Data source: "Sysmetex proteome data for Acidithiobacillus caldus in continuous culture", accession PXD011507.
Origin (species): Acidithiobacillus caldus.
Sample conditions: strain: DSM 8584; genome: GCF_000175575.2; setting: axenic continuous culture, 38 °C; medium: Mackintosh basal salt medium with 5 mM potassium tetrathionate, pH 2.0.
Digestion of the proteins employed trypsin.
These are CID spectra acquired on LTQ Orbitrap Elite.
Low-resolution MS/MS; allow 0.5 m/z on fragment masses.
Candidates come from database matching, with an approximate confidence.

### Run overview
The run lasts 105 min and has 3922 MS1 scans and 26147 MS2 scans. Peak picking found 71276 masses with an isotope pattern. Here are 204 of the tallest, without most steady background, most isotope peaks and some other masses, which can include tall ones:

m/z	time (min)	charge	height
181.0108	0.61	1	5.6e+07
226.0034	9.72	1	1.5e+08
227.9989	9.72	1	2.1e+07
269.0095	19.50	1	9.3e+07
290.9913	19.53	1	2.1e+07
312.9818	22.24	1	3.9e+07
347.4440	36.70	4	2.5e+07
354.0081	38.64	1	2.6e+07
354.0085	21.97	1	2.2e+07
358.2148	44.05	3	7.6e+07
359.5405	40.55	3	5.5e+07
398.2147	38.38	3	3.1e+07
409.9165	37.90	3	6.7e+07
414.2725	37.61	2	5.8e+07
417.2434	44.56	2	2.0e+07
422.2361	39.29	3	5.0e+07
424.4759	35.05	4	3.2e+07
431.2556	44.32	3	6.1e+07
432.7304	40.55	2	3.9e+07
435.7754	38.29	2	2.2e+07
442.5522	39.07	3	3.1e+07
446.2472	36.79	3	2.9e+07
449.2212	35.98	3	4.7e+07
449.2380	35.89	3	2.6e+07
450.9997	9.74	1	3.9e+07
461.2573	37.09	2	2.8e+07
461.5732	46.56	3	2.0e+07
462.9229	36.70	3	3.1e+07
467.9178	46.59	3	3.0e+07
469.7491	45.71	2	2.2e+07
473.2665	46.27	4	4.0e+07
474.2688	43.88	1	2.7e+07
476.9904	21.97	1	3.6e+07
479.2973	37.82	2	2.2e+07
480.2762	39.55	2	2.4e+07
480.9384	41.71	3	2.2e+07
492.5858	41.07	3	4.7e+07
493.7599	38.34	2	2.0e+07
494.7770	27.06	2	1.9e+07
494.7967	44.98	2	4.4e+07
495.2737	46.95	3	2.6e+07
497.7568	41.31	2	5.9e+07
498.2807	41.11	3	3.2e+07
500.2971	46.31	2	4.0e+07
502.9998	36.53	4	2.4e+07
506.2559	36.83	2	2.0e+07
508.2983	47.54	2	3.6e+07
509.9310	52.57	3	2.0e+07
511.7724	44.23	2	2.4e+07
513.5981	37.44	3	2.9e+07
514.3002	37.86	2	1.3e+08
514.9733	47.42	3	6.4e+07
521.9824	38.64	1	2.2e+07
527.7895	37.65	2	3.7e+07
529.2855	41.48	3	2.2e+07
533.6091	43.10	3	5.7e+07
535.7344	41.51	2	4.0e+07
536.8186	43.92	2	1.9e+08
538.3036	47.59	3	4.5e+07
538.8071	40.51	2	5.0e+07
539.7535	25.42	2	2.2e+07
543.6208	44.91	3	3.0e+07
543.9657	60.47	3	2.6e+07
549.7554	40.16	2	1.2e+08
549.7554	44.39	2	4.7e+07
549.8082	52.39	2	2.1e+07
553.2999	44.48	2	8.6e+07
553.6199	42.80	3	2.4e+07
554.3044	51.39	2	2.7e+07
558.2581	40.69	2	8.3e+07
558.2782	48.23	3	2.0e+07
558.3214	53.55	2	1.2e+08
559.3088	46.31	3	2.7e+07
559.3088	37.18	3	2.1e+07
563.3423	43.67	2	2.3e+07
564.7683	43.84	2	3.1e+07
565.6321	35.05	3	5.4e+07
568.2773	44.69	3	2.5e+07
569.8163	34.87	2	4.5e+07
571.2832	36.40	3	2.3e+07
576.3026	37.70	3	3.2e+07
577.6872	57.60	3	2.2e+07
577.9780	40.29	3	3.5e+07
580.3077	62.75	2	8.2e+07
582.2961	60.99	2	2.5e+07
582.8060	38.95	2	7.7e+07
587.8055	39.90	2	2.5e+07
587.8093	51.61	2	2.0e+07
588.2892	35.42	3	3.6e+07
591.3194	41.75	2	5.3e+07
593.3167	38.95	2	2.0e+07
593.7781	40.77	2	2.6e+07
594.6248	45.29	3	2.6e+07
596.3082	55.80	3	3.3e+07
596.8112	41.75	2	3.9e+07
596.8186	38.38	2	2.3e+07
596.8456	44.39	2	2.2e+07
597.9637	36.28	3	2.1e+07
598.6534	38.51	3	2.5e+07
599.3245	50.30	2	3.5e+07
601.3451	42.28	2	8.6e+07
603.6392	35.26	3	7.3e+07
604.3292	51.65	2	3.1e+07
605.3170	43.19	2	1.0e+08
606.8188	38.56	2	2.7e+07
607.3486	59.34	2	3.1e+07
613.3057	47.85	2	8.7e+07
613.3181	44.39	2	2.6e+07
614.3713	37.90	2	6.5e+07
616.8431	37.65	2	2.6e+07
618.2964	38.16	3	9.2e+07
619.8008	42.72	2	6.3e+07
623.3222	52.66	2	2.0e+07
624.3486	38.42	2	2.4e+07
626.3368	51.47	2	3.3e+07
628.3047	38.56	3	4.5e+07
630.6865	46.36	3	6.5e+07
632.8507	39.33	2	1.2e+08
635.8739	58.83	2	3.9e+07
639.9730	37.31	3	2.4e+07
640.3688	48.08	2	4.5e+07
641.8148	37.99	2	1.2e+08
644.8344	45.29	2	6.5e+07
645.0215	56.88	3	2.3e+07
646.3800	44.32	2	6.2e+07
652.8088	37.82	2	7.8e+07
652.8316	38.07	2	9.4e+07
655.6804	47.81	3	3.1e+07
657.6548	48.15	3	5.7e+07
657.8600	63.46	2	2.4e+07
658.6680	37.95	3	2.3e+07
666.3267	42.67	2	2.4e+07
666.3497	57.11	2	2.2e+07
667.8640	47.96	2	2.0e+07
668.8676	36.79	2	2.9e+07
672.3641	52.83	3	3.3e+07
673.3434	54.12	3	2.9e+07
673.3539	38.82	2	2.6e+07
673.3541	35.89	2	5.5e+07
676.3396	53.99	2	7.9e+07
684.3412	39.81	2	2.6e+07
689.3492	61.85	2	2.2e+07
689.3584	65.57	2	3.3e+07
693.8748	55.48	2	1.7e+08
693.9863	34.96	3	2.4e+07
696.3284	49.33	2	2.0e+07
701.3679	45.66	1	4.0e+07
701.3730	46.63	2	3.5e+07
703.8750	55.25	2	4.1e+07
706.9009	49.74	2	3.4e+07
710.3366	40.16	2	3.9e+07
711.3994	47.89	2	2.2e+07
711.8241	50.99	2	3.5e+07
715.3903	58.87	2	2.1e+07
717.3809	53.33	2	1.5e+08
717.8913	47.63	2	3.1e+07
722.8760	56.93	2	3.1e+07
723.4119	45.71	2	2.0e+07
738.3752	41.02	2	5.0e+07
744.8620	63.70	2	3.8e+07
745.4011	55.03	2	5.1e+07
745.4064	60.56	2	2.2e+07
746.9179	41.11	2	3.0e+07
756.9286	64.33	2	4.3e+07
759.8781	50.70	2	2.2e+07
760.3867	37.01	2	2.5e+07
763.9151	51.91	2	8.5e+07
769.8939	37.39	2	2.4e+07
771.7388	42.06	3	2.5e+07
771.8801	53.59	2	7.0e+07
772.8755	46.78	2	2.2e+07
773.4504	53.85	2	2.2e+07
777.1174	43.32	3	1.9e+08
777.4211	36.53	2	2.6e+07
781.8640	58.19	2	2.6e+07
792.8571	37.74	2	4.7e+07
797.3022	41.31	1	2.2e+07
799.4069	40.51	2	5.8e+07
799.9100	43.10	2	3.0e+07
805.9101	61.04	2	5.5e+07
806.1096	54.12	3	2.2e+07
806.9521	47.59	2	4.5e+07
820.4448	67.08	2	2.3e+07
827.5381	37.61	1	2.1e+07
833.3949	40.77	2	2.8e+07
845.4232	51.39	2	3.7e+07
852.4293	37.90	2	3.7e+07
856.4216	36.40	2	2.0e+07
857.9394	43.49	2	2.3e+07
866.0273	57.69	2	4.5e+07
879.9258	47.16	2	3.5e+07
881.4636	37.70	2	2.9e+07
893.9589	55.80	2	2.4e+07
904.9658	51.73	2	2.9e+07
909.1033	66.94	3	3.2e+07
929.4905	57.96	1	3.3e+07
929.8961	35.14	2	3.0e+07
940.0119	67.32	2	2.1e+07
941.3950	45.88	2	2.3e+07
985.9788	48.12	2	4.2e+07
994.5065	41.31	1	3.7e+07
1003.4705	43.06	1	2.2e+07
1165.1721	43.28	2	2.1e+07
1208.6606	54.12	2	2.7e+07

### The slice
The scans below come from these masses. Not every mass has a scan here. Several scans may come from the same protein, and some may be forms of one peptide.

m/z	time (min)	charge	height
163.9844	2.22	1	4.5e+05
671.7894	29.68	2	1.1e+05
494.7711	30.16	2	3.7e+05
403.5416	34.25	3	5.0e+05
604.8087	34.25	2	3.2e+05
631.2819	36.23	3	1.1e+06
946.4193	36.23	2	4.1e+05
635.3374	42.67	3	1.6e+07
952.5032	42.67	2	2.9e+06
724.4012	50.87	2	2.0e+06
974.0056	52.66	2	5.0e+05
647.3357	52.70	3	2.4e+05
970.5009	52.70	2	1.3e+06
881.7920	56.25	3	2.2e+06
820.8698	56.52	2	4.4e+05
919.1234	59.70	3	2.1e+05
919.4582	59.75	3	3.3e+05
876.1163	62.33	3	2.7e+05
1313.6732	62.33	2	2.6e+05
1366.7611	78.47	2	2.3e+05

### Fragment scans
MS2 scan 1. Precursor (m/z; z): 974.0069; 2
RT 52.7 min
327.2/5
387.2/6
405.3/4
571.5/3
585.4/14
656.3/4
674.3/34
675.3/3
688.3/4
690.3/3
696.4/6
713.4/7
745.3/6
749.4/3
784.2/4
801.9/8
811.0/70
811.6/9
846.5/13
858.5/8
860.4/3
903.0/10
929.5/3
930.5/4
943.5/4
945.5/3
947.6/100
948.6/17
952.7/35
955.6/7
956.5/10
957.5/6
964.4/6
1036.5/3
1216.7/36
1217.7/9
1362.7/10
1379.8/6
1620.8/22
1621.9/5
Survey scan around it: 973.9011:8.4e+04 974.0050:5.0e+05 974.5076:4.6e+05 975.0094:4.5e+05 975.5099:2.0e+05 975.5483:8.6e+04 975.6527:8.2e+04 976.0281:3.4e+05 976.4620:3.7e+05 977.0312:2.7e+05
Sequence: [Carbamyl]-VLAPGSYPGDPHQPIEVK (40%)
From: Tol-Pal system protein TolB (tolB, A0A1E7YMV8), if the peptide is right
Labelled peaks: 947.6 = y8, 811.0 = y15^2, 1216.7 = y11, 1620.8 = y15, 948.6 = y8+i, 585.4 = y5, 846.5 = y16^2, 903.0 = y17^2, 1362.7 = b13, 1217.7 = y11+i, 801.9 = y15-H2O^2, 1379.8 = y12, 696.4 = y6-NH3, 1621.9 = y15+i, 327.2 = b3, 930.5 = y8-NH3, 929.5 = y8-H2O, 690.3 = y12^2

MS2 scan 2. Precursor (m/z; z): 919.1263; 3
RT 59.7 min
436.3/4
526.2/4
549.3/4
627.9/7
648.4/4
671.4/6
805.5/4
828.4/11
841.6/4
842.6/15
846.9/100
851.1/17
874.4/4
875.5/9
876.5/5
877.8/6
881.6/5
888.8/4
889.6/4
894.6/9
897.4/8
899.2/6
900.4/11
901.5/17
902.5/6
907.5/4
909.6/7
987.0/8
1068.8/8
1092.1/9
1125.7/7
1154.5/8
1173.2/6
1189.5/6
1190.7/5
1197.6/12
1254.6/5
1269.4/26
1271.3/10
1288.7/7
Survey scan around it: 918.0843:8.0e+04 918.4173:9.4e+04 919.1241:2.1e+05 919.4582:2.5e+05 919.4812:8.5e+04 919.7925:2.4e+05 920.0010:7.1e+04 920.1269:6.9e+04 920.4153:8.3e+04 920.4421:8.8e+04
Sequence: LTFSGNYNASPVYSPTGQDIAFIHR (99%)
From: Tol-Pal system protein TolB (tolB, A0A1E7YMV8)
Labelled peaks: 851.1 = y15^2, 1197.6 = y22^2, 1271.3 = y23^2, 894.6 = y16^2, 987.0 = y18^2, 897.4 = b8, 1068.8 = y19^2, 627.9 = y11^2, 1125.7 = y20^2, 671.4 = y12^2, 881.6 = y24^3, 1254.6 = y11, 436.3 = y7^2

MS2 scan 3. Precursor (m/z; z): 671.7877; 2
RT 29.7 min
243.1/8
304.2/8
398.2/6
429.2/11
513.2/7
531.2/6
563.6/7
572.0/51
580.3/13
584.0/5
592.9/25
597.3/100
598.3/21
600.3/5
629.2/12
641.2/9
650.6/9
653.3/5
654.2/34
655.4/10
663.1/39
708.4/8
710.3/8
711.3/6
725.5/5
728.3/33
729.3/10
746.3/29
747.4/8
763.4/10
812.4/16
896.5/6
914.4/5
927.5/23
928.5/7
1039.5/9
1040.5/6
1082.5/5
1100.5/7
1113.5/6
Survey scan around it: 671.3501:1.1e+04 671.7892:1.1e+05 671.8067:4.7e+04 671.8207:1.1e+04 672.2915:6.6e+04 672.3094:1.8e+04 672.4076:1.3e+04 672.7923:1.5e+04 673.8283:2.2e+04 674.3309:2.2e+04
Sequence: GTAGEDSQPAWSH (99%)
From: Tol-Pal system protein TolB (tolB, A0A1E7YMV8)
Labelled peaks: 597.3 = y5, 663.1 = p-H2O^2, 728.3 = b8-H2O, 746.3 = b8, 592.9 = y11^2, 927.5 = y8, 598.3 = y5+i, 812.4 = y7, 429.2 = y3, 1039.5 = y9-NH3, 708.4 = y6-NH3, 243.1 = y2, 747.4 = b8+i, 928.5 = y8+i, 513.2 = b6-H2O, 1100.5 = b11, 398.2 = b5-H2O, 1040.5 = y9-NH3+i, 531.2 = b6, 1113.5 = y10, 896.5 = b10-H2O, 600.3 = b7-H2O, 1082.5 = b11-H2O, 914.4 = b10, 725.5 = y6

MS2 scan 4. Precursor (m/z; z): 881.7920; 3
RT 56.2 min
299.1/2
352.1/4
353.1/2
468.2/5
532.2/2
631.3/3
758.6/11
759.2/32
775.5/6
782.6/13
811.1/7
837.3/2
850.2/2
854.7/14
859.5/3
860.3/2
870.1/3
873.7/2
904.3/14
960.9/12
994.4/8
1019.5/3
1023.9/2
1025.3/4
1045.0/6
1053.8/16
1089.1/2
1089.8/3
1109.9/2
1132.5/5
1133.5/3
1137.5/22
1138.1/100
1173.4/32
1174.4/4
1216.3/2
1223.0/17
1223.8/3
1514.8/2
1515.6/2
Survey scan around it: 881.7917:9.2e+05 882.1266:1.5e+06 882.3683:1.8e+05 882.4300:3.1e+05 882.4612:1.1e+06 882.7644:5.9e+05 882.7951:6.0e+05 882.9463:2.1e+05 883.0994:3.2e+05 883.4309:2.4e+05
Sequence: QAVAPAGEIVSAPAFSPDGRELAYAR (90%)
From: Tol-Pal system protein TolB (tolB, A0A1E7YMV8)
Labelled peaks: 1173.4 = y23^2, 1137.5 = y22^2, 1223.0 = y24^2, 1053.8 = y20^2, 854.7 = y16^2 or b18^2, 904.3 = y17^2, 782.6 = y23^3, 960.9 = y18^2, 811.1 = y15^2, 775.5 = y14^2, 468.2 = y8^2, 352.1 = b4-H2O, 1025.3 = y19^2, 837.3 = b9, 299.1 = b3

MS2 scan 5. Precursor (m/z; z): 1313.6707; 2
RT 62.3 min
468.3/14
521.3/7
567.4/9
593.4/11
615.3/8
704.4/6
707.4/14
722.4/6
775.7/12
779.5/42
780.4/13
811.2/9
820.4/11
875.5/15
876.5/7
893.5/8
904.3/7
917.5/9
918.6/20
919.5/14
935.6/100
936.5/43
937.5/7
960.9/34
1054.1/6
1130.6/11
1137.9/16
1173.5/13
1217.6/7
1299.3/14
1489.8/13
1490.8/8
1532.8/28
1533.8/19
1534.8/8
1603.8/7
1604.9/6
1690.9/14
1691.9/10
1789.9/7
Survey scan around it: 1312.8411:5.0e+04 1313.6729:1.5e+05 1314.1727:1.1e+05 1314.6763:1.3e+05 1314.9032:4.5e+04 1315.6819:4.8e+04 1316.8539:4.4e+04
Relative to scan 4, this peptide measures about 17.03 Da lighter. The peaks in common include scan 4's y14^2, y15^2, y17^2, y18^2, y22^2 and y23^2. Shifted by that mass: scan 4's b9 to 820.4.
Sequence: [Gln->pyro-Glu]-QAVAPAGEIVSAPAFSPDGRELAYAR (90%)
From: Tol-Pal system protein TolB (tolB, A0A1E7YMV8)
Labelled peaks: 935.6 = y8, 936.5 = y8+i, 960.9 = y18^2, 1532.8 = y14-NH3, 918.6 = y8-NH3, 1533.8 = y14-NH3+i, 1137.9 = y22^2, 707.4 = b8, 919.5 = b10, 1690.9 = y16-NH3, 1173.5 = y23^2, 775.7 = y14^2, 820.4 = b9, 1130.6 = y10-NH3, 593.4 = y5, 1691.9 = b18, 811.2 = y15^2, 917.5 = y8-H2O, 1603.8 = y15-NH3, 521.3 = b6, 1789.9 = y17-NH3, 904.3 = y17^2, 1604.9 = y15-NH3+i, 704.4 = y6-H2O, 722.4 = y6

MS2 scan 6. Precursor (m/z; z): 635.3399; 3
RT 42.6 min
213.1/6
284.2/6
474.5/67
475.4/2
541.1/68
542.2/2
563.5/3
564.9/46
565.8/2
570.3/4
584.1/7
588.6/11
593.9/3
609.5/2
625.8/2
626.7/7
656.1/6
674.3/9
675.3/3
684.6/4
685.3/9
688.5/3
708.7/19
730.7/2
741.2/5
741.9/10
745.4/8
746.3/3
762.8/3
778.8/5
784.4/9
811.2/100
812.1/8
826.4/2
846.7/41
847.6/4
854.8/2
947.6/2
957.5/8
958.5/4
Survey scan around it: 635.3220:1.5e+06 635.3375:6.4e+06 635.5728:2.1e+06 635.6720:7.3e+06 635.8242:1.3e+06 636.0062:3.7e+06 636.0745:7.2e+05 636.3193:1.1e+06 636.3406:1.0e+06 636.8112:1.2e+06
Sequence: VLAPGSYPGDPHQPIEVK (90%)
From: Tol-Pal system protein TolB (tolB, A0A1E7YMV8)
Labelled peaks: 811.2 = y15^2, 541.1 = y15^3, 474.5 = y8^2, 564.9 = y16^3, 846.7 = y16^2, 708.7 = b14^2, 957.5 = b10, 213.1 = b2, 284.2 = b3, 958.5 = b10+i, 688.5 = b7

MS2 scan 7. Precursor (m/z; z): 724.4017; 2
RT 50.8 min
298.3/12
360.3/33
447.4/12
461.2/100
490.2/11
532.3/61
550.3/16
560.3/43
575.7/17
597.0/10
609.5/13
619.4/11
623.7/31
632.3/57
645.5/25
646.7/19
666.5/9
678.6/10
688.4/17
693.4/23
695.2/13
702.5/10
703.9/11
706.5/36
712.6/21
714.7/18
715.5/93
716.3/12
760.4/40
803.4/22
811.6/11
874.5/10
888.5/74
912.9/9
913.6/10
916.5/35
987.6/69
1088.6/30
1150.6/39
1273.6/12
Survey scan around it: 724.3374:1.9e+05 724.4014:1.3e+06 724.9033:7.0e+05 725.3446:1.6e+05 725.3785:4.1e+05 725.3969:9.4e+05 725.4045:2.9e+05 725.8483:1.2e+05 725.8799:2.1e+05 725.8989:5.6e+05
Sequence: AIIYVQDLATGQR (99%)
From: Tol-Pal system protein TolB (tolB, A0A1E7YMV8)
Labelled peaks: 461.2 = y4 or b4, 715.5 = p-H2O^2, 888.5 = y8, 987.6 = y9, 532.3 = y5, 632.3 = y11^2, 560.3 = b5, 760.4 = y7, 1150.6 = y10, 916.5 = b8, 360.3 = y3, 1088.6 = b10, 645.5 = y6, 803.4 = b7, 688.4 = b6, 298.3 = b3, 1273.6 = b12

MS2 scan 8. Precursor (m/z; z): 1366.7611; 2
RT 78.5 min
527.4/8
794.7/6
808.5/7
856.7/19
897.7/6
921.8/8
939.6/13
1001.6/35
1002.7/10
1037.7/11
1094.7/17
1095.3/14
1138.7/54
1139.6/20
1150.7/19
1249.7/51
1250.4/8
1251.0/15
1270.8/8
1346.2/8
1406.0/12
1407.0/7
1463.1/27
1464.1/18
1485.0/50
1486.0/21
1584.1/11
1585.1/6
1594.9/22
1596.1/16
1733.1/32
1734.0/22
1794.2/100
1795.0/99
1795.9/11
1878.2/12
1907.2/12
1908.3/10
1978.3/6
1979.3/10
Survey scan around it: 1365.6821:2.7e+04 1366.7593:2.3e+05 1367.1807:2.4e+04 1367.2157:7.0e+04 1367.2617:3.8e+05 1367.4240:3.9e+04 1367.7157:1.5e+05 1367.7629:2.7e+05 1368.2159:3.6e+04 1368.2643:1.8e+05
Sequence: SVSSALPIAIPSFGPGLPGQPSVADVIR (90%)
From: Tol-Pal system protein TolB (tolB, A0A1E7YMV8)
Labelled peaks: 1794.2 = y18, 1795.0 = y18+i, 1138.7 = y11, 1463.1 = y15, 1594.9 = b17, 1139.6 = y11+i, 856.7 = y8, 1464.1 = y15+i, 1094.7 = y22^2, 939.6 = b10, 1907.2 = y19, 1406.0 = y14, 1908.3 = y19+i, 1270.8 = b13, 921.8 = b10-H2O, 527.4 = b6-H2O, 808.5 = b9-H2O, 897.7 = y18^2, 1978.3 = y20

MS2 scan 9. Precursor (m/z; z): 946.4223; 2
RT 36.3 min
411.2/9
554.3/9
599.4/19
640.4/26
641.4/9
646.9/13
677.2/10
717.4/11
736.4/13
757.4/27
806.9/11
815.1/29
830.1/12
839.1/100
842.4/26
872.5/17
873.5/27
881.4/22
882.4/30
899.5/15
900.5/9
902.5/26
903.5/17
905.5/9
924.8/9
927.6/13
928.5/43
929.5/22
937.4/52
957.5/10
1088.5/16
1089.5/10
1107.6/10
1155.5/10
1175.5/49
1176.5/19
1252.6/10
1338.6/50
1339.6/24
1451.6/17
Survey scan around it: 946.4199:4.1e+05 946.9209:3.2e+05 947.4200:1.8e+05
Sequence: AGSPQIYSMDSDGGDVHR (99%)
From: Tol-Pal system protein TolB (tolB, A0A1E7YMV8)
Labelled peaks: 839.1 = y15^2, 937.4 = p-H2O^2, 1338.6 = y12, 1175.5 = y11, 882.4 = y16^2, 873.5 = y16-H2O^2, 842.4 = y8, 640.4 = y6, 1339.6 = y12+i, 1176.5 = y11+i, 1451.6 = y13, 1088.5 = y10, 717.4 = b7, 1252.6 = b12, 957.5 = y9, 1089.5 = y10+i, 641.4 = y6+i, 411.2 = y3, 554.3 = b6

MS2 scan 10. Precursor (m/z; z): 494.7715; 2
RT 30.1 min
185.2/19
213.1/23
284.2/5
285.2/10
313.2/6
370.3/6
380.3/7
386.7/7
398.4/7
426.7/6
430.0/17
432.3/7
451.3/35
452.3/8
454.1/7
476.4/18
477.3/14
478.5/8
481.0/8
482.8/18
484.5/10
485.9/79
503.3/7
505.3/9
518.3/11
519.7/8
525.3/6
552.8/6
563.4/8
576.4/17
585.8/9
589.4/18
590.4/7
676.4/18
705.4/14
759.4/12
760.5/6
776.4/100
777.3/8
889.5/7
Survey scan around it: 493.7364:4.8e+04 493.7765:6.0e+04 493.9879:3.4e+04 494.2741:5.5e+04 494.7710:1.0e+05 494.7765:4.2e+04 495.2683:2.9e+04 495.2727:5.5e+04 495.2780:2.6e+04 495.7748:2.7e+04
Sequence: VLAEASVDGK (99%)
From: Tol-Pal system protein TolB (tolB, A0A1E7YMV8)
Labelled peaks: 776.4 = y8, 485.9 = p-H2O^2, 213.1 = b2, 185.2 = a2, 576.4 = y6, 705.4 = y7, 759.4 = y8-NH3, 484.5 = b5, 505.3 = y5, 777.3 = y8+i, 889.5 = y9, 760.5 = y8-NH3+i, 284.2 = b3

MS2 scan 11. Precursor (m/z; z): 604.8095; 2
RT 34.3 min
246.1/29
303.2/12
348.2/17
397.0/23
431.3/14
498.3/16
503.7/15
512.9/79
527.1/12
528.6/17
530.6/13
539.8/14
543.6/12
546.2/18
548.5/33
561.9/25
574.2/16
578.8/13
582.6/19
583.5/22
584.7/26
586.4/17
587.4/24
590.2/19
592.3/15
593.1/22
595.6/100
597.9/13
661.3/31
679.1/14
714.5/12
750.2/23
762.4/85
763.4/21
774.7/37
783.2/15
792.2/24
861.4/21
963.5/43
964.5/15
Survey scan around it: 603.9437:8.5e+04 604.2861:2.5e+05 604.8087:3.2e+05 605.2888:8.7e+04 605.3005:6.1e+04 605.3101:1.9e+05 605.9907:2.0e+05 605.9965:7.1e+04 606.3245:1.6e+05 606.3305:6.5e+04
Sequence: LAYVTYHDAR (99%)
From: Tol-Pal system protein TolB (tolB, A0A1E7YMV8)
Labelled peaks: 595.6 = p-H2O^2, 762.4 = y6, 512.9 = y8^2, 963.5 = b8, 548.5 = y9^2, 661.3 = y5, 246.1 = y2, 763.4 = y6+i, 861.4 = y7, 348.2 = b3, 498.3 = y4, 964.5 = b8+i, 431.3 = y7^2

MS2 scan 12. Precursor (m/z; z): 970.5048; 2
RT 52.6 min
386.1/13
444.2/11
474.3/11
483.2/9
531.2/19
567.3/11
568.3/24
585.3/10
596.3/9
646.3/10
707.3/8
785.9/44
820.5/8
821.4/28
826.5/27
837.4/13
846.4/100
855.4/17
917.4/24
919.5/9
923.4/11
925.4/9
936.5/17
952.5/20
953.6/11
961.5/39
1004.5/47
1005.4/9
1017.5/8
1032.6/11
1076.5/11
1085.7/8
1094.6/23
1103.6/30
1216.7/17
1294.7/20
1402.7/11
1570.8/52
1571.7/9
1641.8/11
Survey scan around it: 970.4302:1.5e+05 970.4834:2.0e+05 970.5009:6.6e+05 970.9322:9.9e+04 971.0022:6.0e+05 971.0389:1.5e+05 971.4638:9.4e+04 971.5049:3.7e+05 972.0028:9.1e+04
Against scan 4, the neutral mass is about 703.36 Da lighter. Shared peaks include scan 4's b9. Moved by the same mass, divided by the ion's charge: scan 4's y22^2 to 785.9 (y16^2 here), y23^2 to 821.4 (y17^2 here).
Sequence: QAVAPAGEIVSAPAFSPDGR (99%)
From: Tol-Pal system protein TolB (tolB, A0A1E7YMV8)
Labelled peaks: 846.4 = y8, 1570.8 = y16, 1004.5 = y10, 785.9 = y16^2, 961.5 = p-H2O^2, 1103.6 = y11, 821.4 = y17^2, 917.4 = y9, 1094.6 = b12, 531.2 = y5, 1216.7 = y12, 936.5 = b10, 837.4 = b9, 1402.7 = y14, 1641.8 = y17, 1076.5 = b12-H2O, 444.2 = y4, 567.3 = a7, 1005.4 = y10+i, 919.5 = b10-NH3, 1571.7 = y16+i, 820.5 = b9-NH3, 707.3 = b8-NH3

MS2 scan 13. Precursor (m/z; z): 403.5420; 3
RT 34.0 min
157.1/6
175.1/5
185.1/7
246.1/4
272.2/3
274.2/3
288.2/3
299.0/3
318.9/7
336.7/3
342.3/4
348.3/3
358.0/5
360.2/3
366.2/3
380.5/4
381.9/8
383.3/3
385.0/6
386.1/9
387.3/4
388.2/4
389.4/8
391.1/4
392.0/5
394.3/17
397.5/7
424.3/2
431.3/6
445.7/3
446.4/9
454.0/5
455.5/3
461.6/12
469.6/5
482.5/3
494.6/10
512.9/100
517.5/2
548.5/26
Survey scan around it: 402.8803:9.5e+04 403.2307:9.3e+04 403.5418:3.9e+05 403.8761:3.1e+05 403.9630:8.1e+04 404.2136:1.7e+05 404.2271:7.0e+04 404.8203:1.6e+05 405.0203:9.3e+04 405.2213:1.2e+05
Same neutral mass as scan 11, in a different charge state and at about the same time. Shared peaks include scan 11's b3, y2, y8^2 and y9^2.
Sequence: LAYVTYHDAR (99%)
From: Tol-Pal system protein TolB (tolB, A0A1E7YMV8)
Labelled peaks: 512.9 = y8^2, 548.5 = y9^2, 185.1 = b2, 175.1 = y1, 246.1 = y2, 348.3 = b3

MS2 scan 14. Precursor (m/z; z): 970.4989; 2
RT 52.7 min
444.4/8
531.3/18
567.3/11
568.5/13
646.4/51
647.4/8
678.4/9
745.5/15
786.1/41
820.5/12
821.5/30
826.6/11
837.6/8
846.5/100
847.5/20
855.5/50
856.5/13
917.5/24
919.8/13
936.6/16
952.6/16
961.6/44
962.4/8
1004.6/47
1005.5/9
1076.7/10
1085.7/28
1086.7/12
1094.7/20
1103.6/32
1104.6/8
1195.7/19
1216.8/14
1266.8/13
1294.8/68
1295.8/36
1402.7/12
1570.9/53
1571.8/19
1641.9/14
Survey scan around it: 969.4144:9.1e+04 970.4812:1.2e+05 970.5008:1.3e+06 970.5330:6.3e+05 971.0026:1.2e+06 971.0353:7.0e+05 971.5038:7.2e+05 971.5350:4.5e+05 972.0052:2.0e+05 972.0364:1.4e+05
The same precursor as scan 12 and at about the same time. Shared peaks include that scan's y10, y11, y12, y14, y16, y16^2, y17 and y17^2.
Sequence: QAVAPAGEIVSAPAFSPDGR (99%)
From: Tol-Pal system protein TolB (tolB, A0A1E7YMV8)
Labelled peaks: 846.5 = y8, 1570.9 = y16, 1004.6 = y10, 961.6 = p-H2O^2, 786.1 = y16^2, 1103.6 = y11, 821.5 = y17^2, 1085.7 = y11-H2O, 917.5 = y9, 1094.7 = b12, 847.5 = y8+i, 1571.8 = y16+i, 531.3 = y5, 936.6 = b10, 1216.8 = y12, 1641.9 = y17, 1402.7 = y14, 820.5 = b9-NH3, 1086.7 = y11-H2O+i, 567.3 = a7, 1076.7 = b12-H2O, 678.4 = y6, 1005.5 = y10+i, 1104.6 = y11+i, 444.4 = y4, 837.6 = b9

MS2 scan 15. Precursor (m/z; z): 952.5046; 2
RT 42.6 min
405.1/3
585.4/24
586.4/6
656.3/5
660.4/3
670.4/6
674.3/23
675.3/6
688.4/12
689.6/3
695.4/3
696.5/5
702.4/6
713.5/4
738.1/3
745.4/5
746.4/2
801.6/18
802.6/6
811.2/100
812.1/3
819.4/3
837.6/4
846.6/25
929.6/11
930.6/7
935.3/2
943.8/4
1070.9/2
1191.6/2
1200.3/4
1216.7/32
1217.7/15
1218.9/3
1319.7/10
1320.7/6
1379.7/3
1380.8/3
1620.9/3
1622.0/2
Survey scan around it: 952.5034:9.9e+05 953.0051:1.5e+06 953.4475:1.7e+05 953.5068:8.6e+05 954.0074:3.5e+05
Same neutral mass as scan 6, in a different charge state and at about the same time. Recurring here: that scan's b7, y15^2 and y16^2.
Sequence: VLAPGSYPGDPHQPIEVK (90%)
From: Tol-Pal system protein TolB (tolB, A0A1E7YMV8)
Labelled peaks: 811.2 = y15^2, 1216.7 = y11, 846.6 = y16^2, 585.4 = y5, 1217.7 = y11+i, 688.4 = b7, 929.6 = y8-H2O, 1319.7 = b13, 586.4 = y5+i, 1320.7 = b13+i, 670.4 = b7-H2O, 696.5 = y6-NH3, 713.5 = y6, 660.4 = a7, 689.6 = b7+i, 1620.9 = y15, 695.4 = y6-H2O, 1379.7 = y12, 1622.0 = y15+i, 1191.6 = b12

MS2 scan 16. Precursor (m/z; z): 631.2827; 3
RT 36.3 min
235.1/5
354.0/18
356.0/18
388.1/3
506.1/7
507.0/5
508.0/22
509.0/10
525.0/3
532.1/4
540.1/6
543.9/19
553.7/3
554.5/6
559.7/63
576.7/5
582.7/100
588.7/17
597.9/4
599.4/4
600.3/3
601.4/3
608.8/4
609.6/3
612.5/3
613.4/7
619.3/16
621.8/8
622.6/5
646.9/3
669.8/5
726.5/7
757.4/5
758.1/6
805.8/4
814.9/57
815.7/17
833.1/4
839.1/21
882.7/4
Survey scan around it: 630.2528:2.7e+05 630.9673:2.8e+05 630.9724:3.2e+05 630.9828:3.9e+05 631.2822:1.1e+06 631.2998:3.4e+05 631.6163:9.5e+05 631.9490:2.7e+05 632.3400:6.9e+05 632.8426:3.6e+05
Sequence: AGSPQIYSMDSDGGDVHR (90%)
From: Tol-Pal system protein TolB (tolB, A0A1E7YMV8)
Labelled peaks: 559.7 = y15^3, 839.1 = y15^2, 588.7 = y11^2 or y16^3, 726.5 = y13^2, 669.8 = y12^2

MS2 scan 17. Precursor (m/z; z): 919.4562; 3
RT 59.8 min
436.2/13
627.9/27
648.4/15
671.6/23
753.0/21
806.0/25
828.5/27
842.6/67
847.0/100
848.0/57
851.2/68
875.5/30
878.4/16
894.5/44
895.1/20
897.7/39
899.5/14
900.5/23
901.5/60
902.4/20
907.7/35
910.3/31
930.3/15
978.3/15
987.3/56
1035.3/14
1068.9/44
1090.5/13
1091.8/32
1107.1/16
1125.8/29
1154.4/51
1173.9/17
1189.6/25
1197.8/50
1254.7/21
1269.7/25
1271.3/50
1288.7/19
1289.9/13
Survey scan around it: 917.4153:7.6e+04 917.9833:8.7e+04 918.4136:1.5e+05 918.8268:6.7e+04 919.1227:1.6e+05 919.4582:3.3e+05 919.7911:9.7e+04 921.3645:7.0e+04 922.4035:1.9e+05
Sequence: LTFSGNYNASPVYSPTGQDIAFIHR via the M+1 peak (45%) / LTFSGNYN[Deamidated]ASPVYSPTGQDIAFIHR (30%) / LTFSGN[Deamidated]YNASPVYSPTGQDIAFIHR (20%)
From: Tol-Pal system protein TolB (tolB, A0A1E7YMV8)
Labelled peaks under the best match: 851.2 = y15^2, 987.3 = y18^2, 1154.4 = y21^2, 1197.8 = y22^2, 1271.3 = y23^2, 1068.9 = y19^2, 894.5 = y16^2, 1125.8 = y20^2, 627.9 = y11^2, 671.6 = y12^2, 753.0 = y13^2, 1254.7 = y11, 930.3 = y17^2, 436.2 = y7^2

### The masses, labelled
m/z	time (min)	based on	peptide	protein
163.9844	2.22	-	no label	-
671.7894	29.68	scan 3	GTAGEDSQPAWSH	tolB
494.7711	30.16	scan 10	VLAEASVDGK	tolB
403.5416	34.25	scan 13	LAYVTYHDAR	tolB
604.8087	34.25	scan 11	LAYVTYHDAR	tolB
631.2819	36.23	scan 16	AGSPQIYSMDSDGGDVHR	tolB
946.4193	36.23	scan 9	AGSPQIYSMDSDGGDVHR	tolB
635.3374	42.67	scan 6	VLAPGSYPGDPHQPIEVK	tolB
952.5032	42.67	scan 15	VLAPGSYPGDPHQPIEVK	tolB
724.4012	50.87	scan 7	AIIYVQDLATGQR	tolB
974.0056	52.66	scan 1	[Carbamyl]-VLAPGSYPGDPHQPIEVK (only a guess)	tolB, if the peptide is right
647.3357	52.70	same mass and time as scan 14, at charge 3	QAVAPAGEIVSAPAFSPDGR	tolB
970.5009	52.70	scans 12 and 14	QAVAPAGEIVSAPAFSPDGR	tolB
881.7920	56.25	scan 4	QAVAPAGEIVSAPAFSPDGRELAYAR	tolB
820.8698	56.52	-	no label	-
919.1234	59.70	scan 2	LTFSGNYNASPVYSPTGQDIAFIHR	tolB
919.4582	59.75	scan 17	LTFSGNYNASPVYSPTGQDIAFIHR via the M+1 peak (uncertain)	tolB
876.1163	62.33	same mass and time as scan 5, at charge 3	[Gln->pyro-Glu]-QAVAPAGEIVSAPAFSPDGRELAYAR	tolB
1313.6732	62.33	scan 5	[Gln->pyro-Glu]-QAVAPAGEIVSAPAFSPDGRELAYAR	tolB
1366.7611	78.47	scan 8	SVSSALPIAIPSFGPGLPGQPSVADVIR	tolB

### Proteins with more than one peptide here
- Scans 2, 3, 4, 5, 6, 7, 8, 9, 10, 11, 12, 13, 14, 15, 16 and 17: 10 peptides of Tol-Pal system protein TolB (tolB, A0A1E7YMV8). These scans cover residues 33-60, 71-88, 210-258, 305-347, 396-405 and 412-424 of its 424 residues. Scan 1 may belong here too.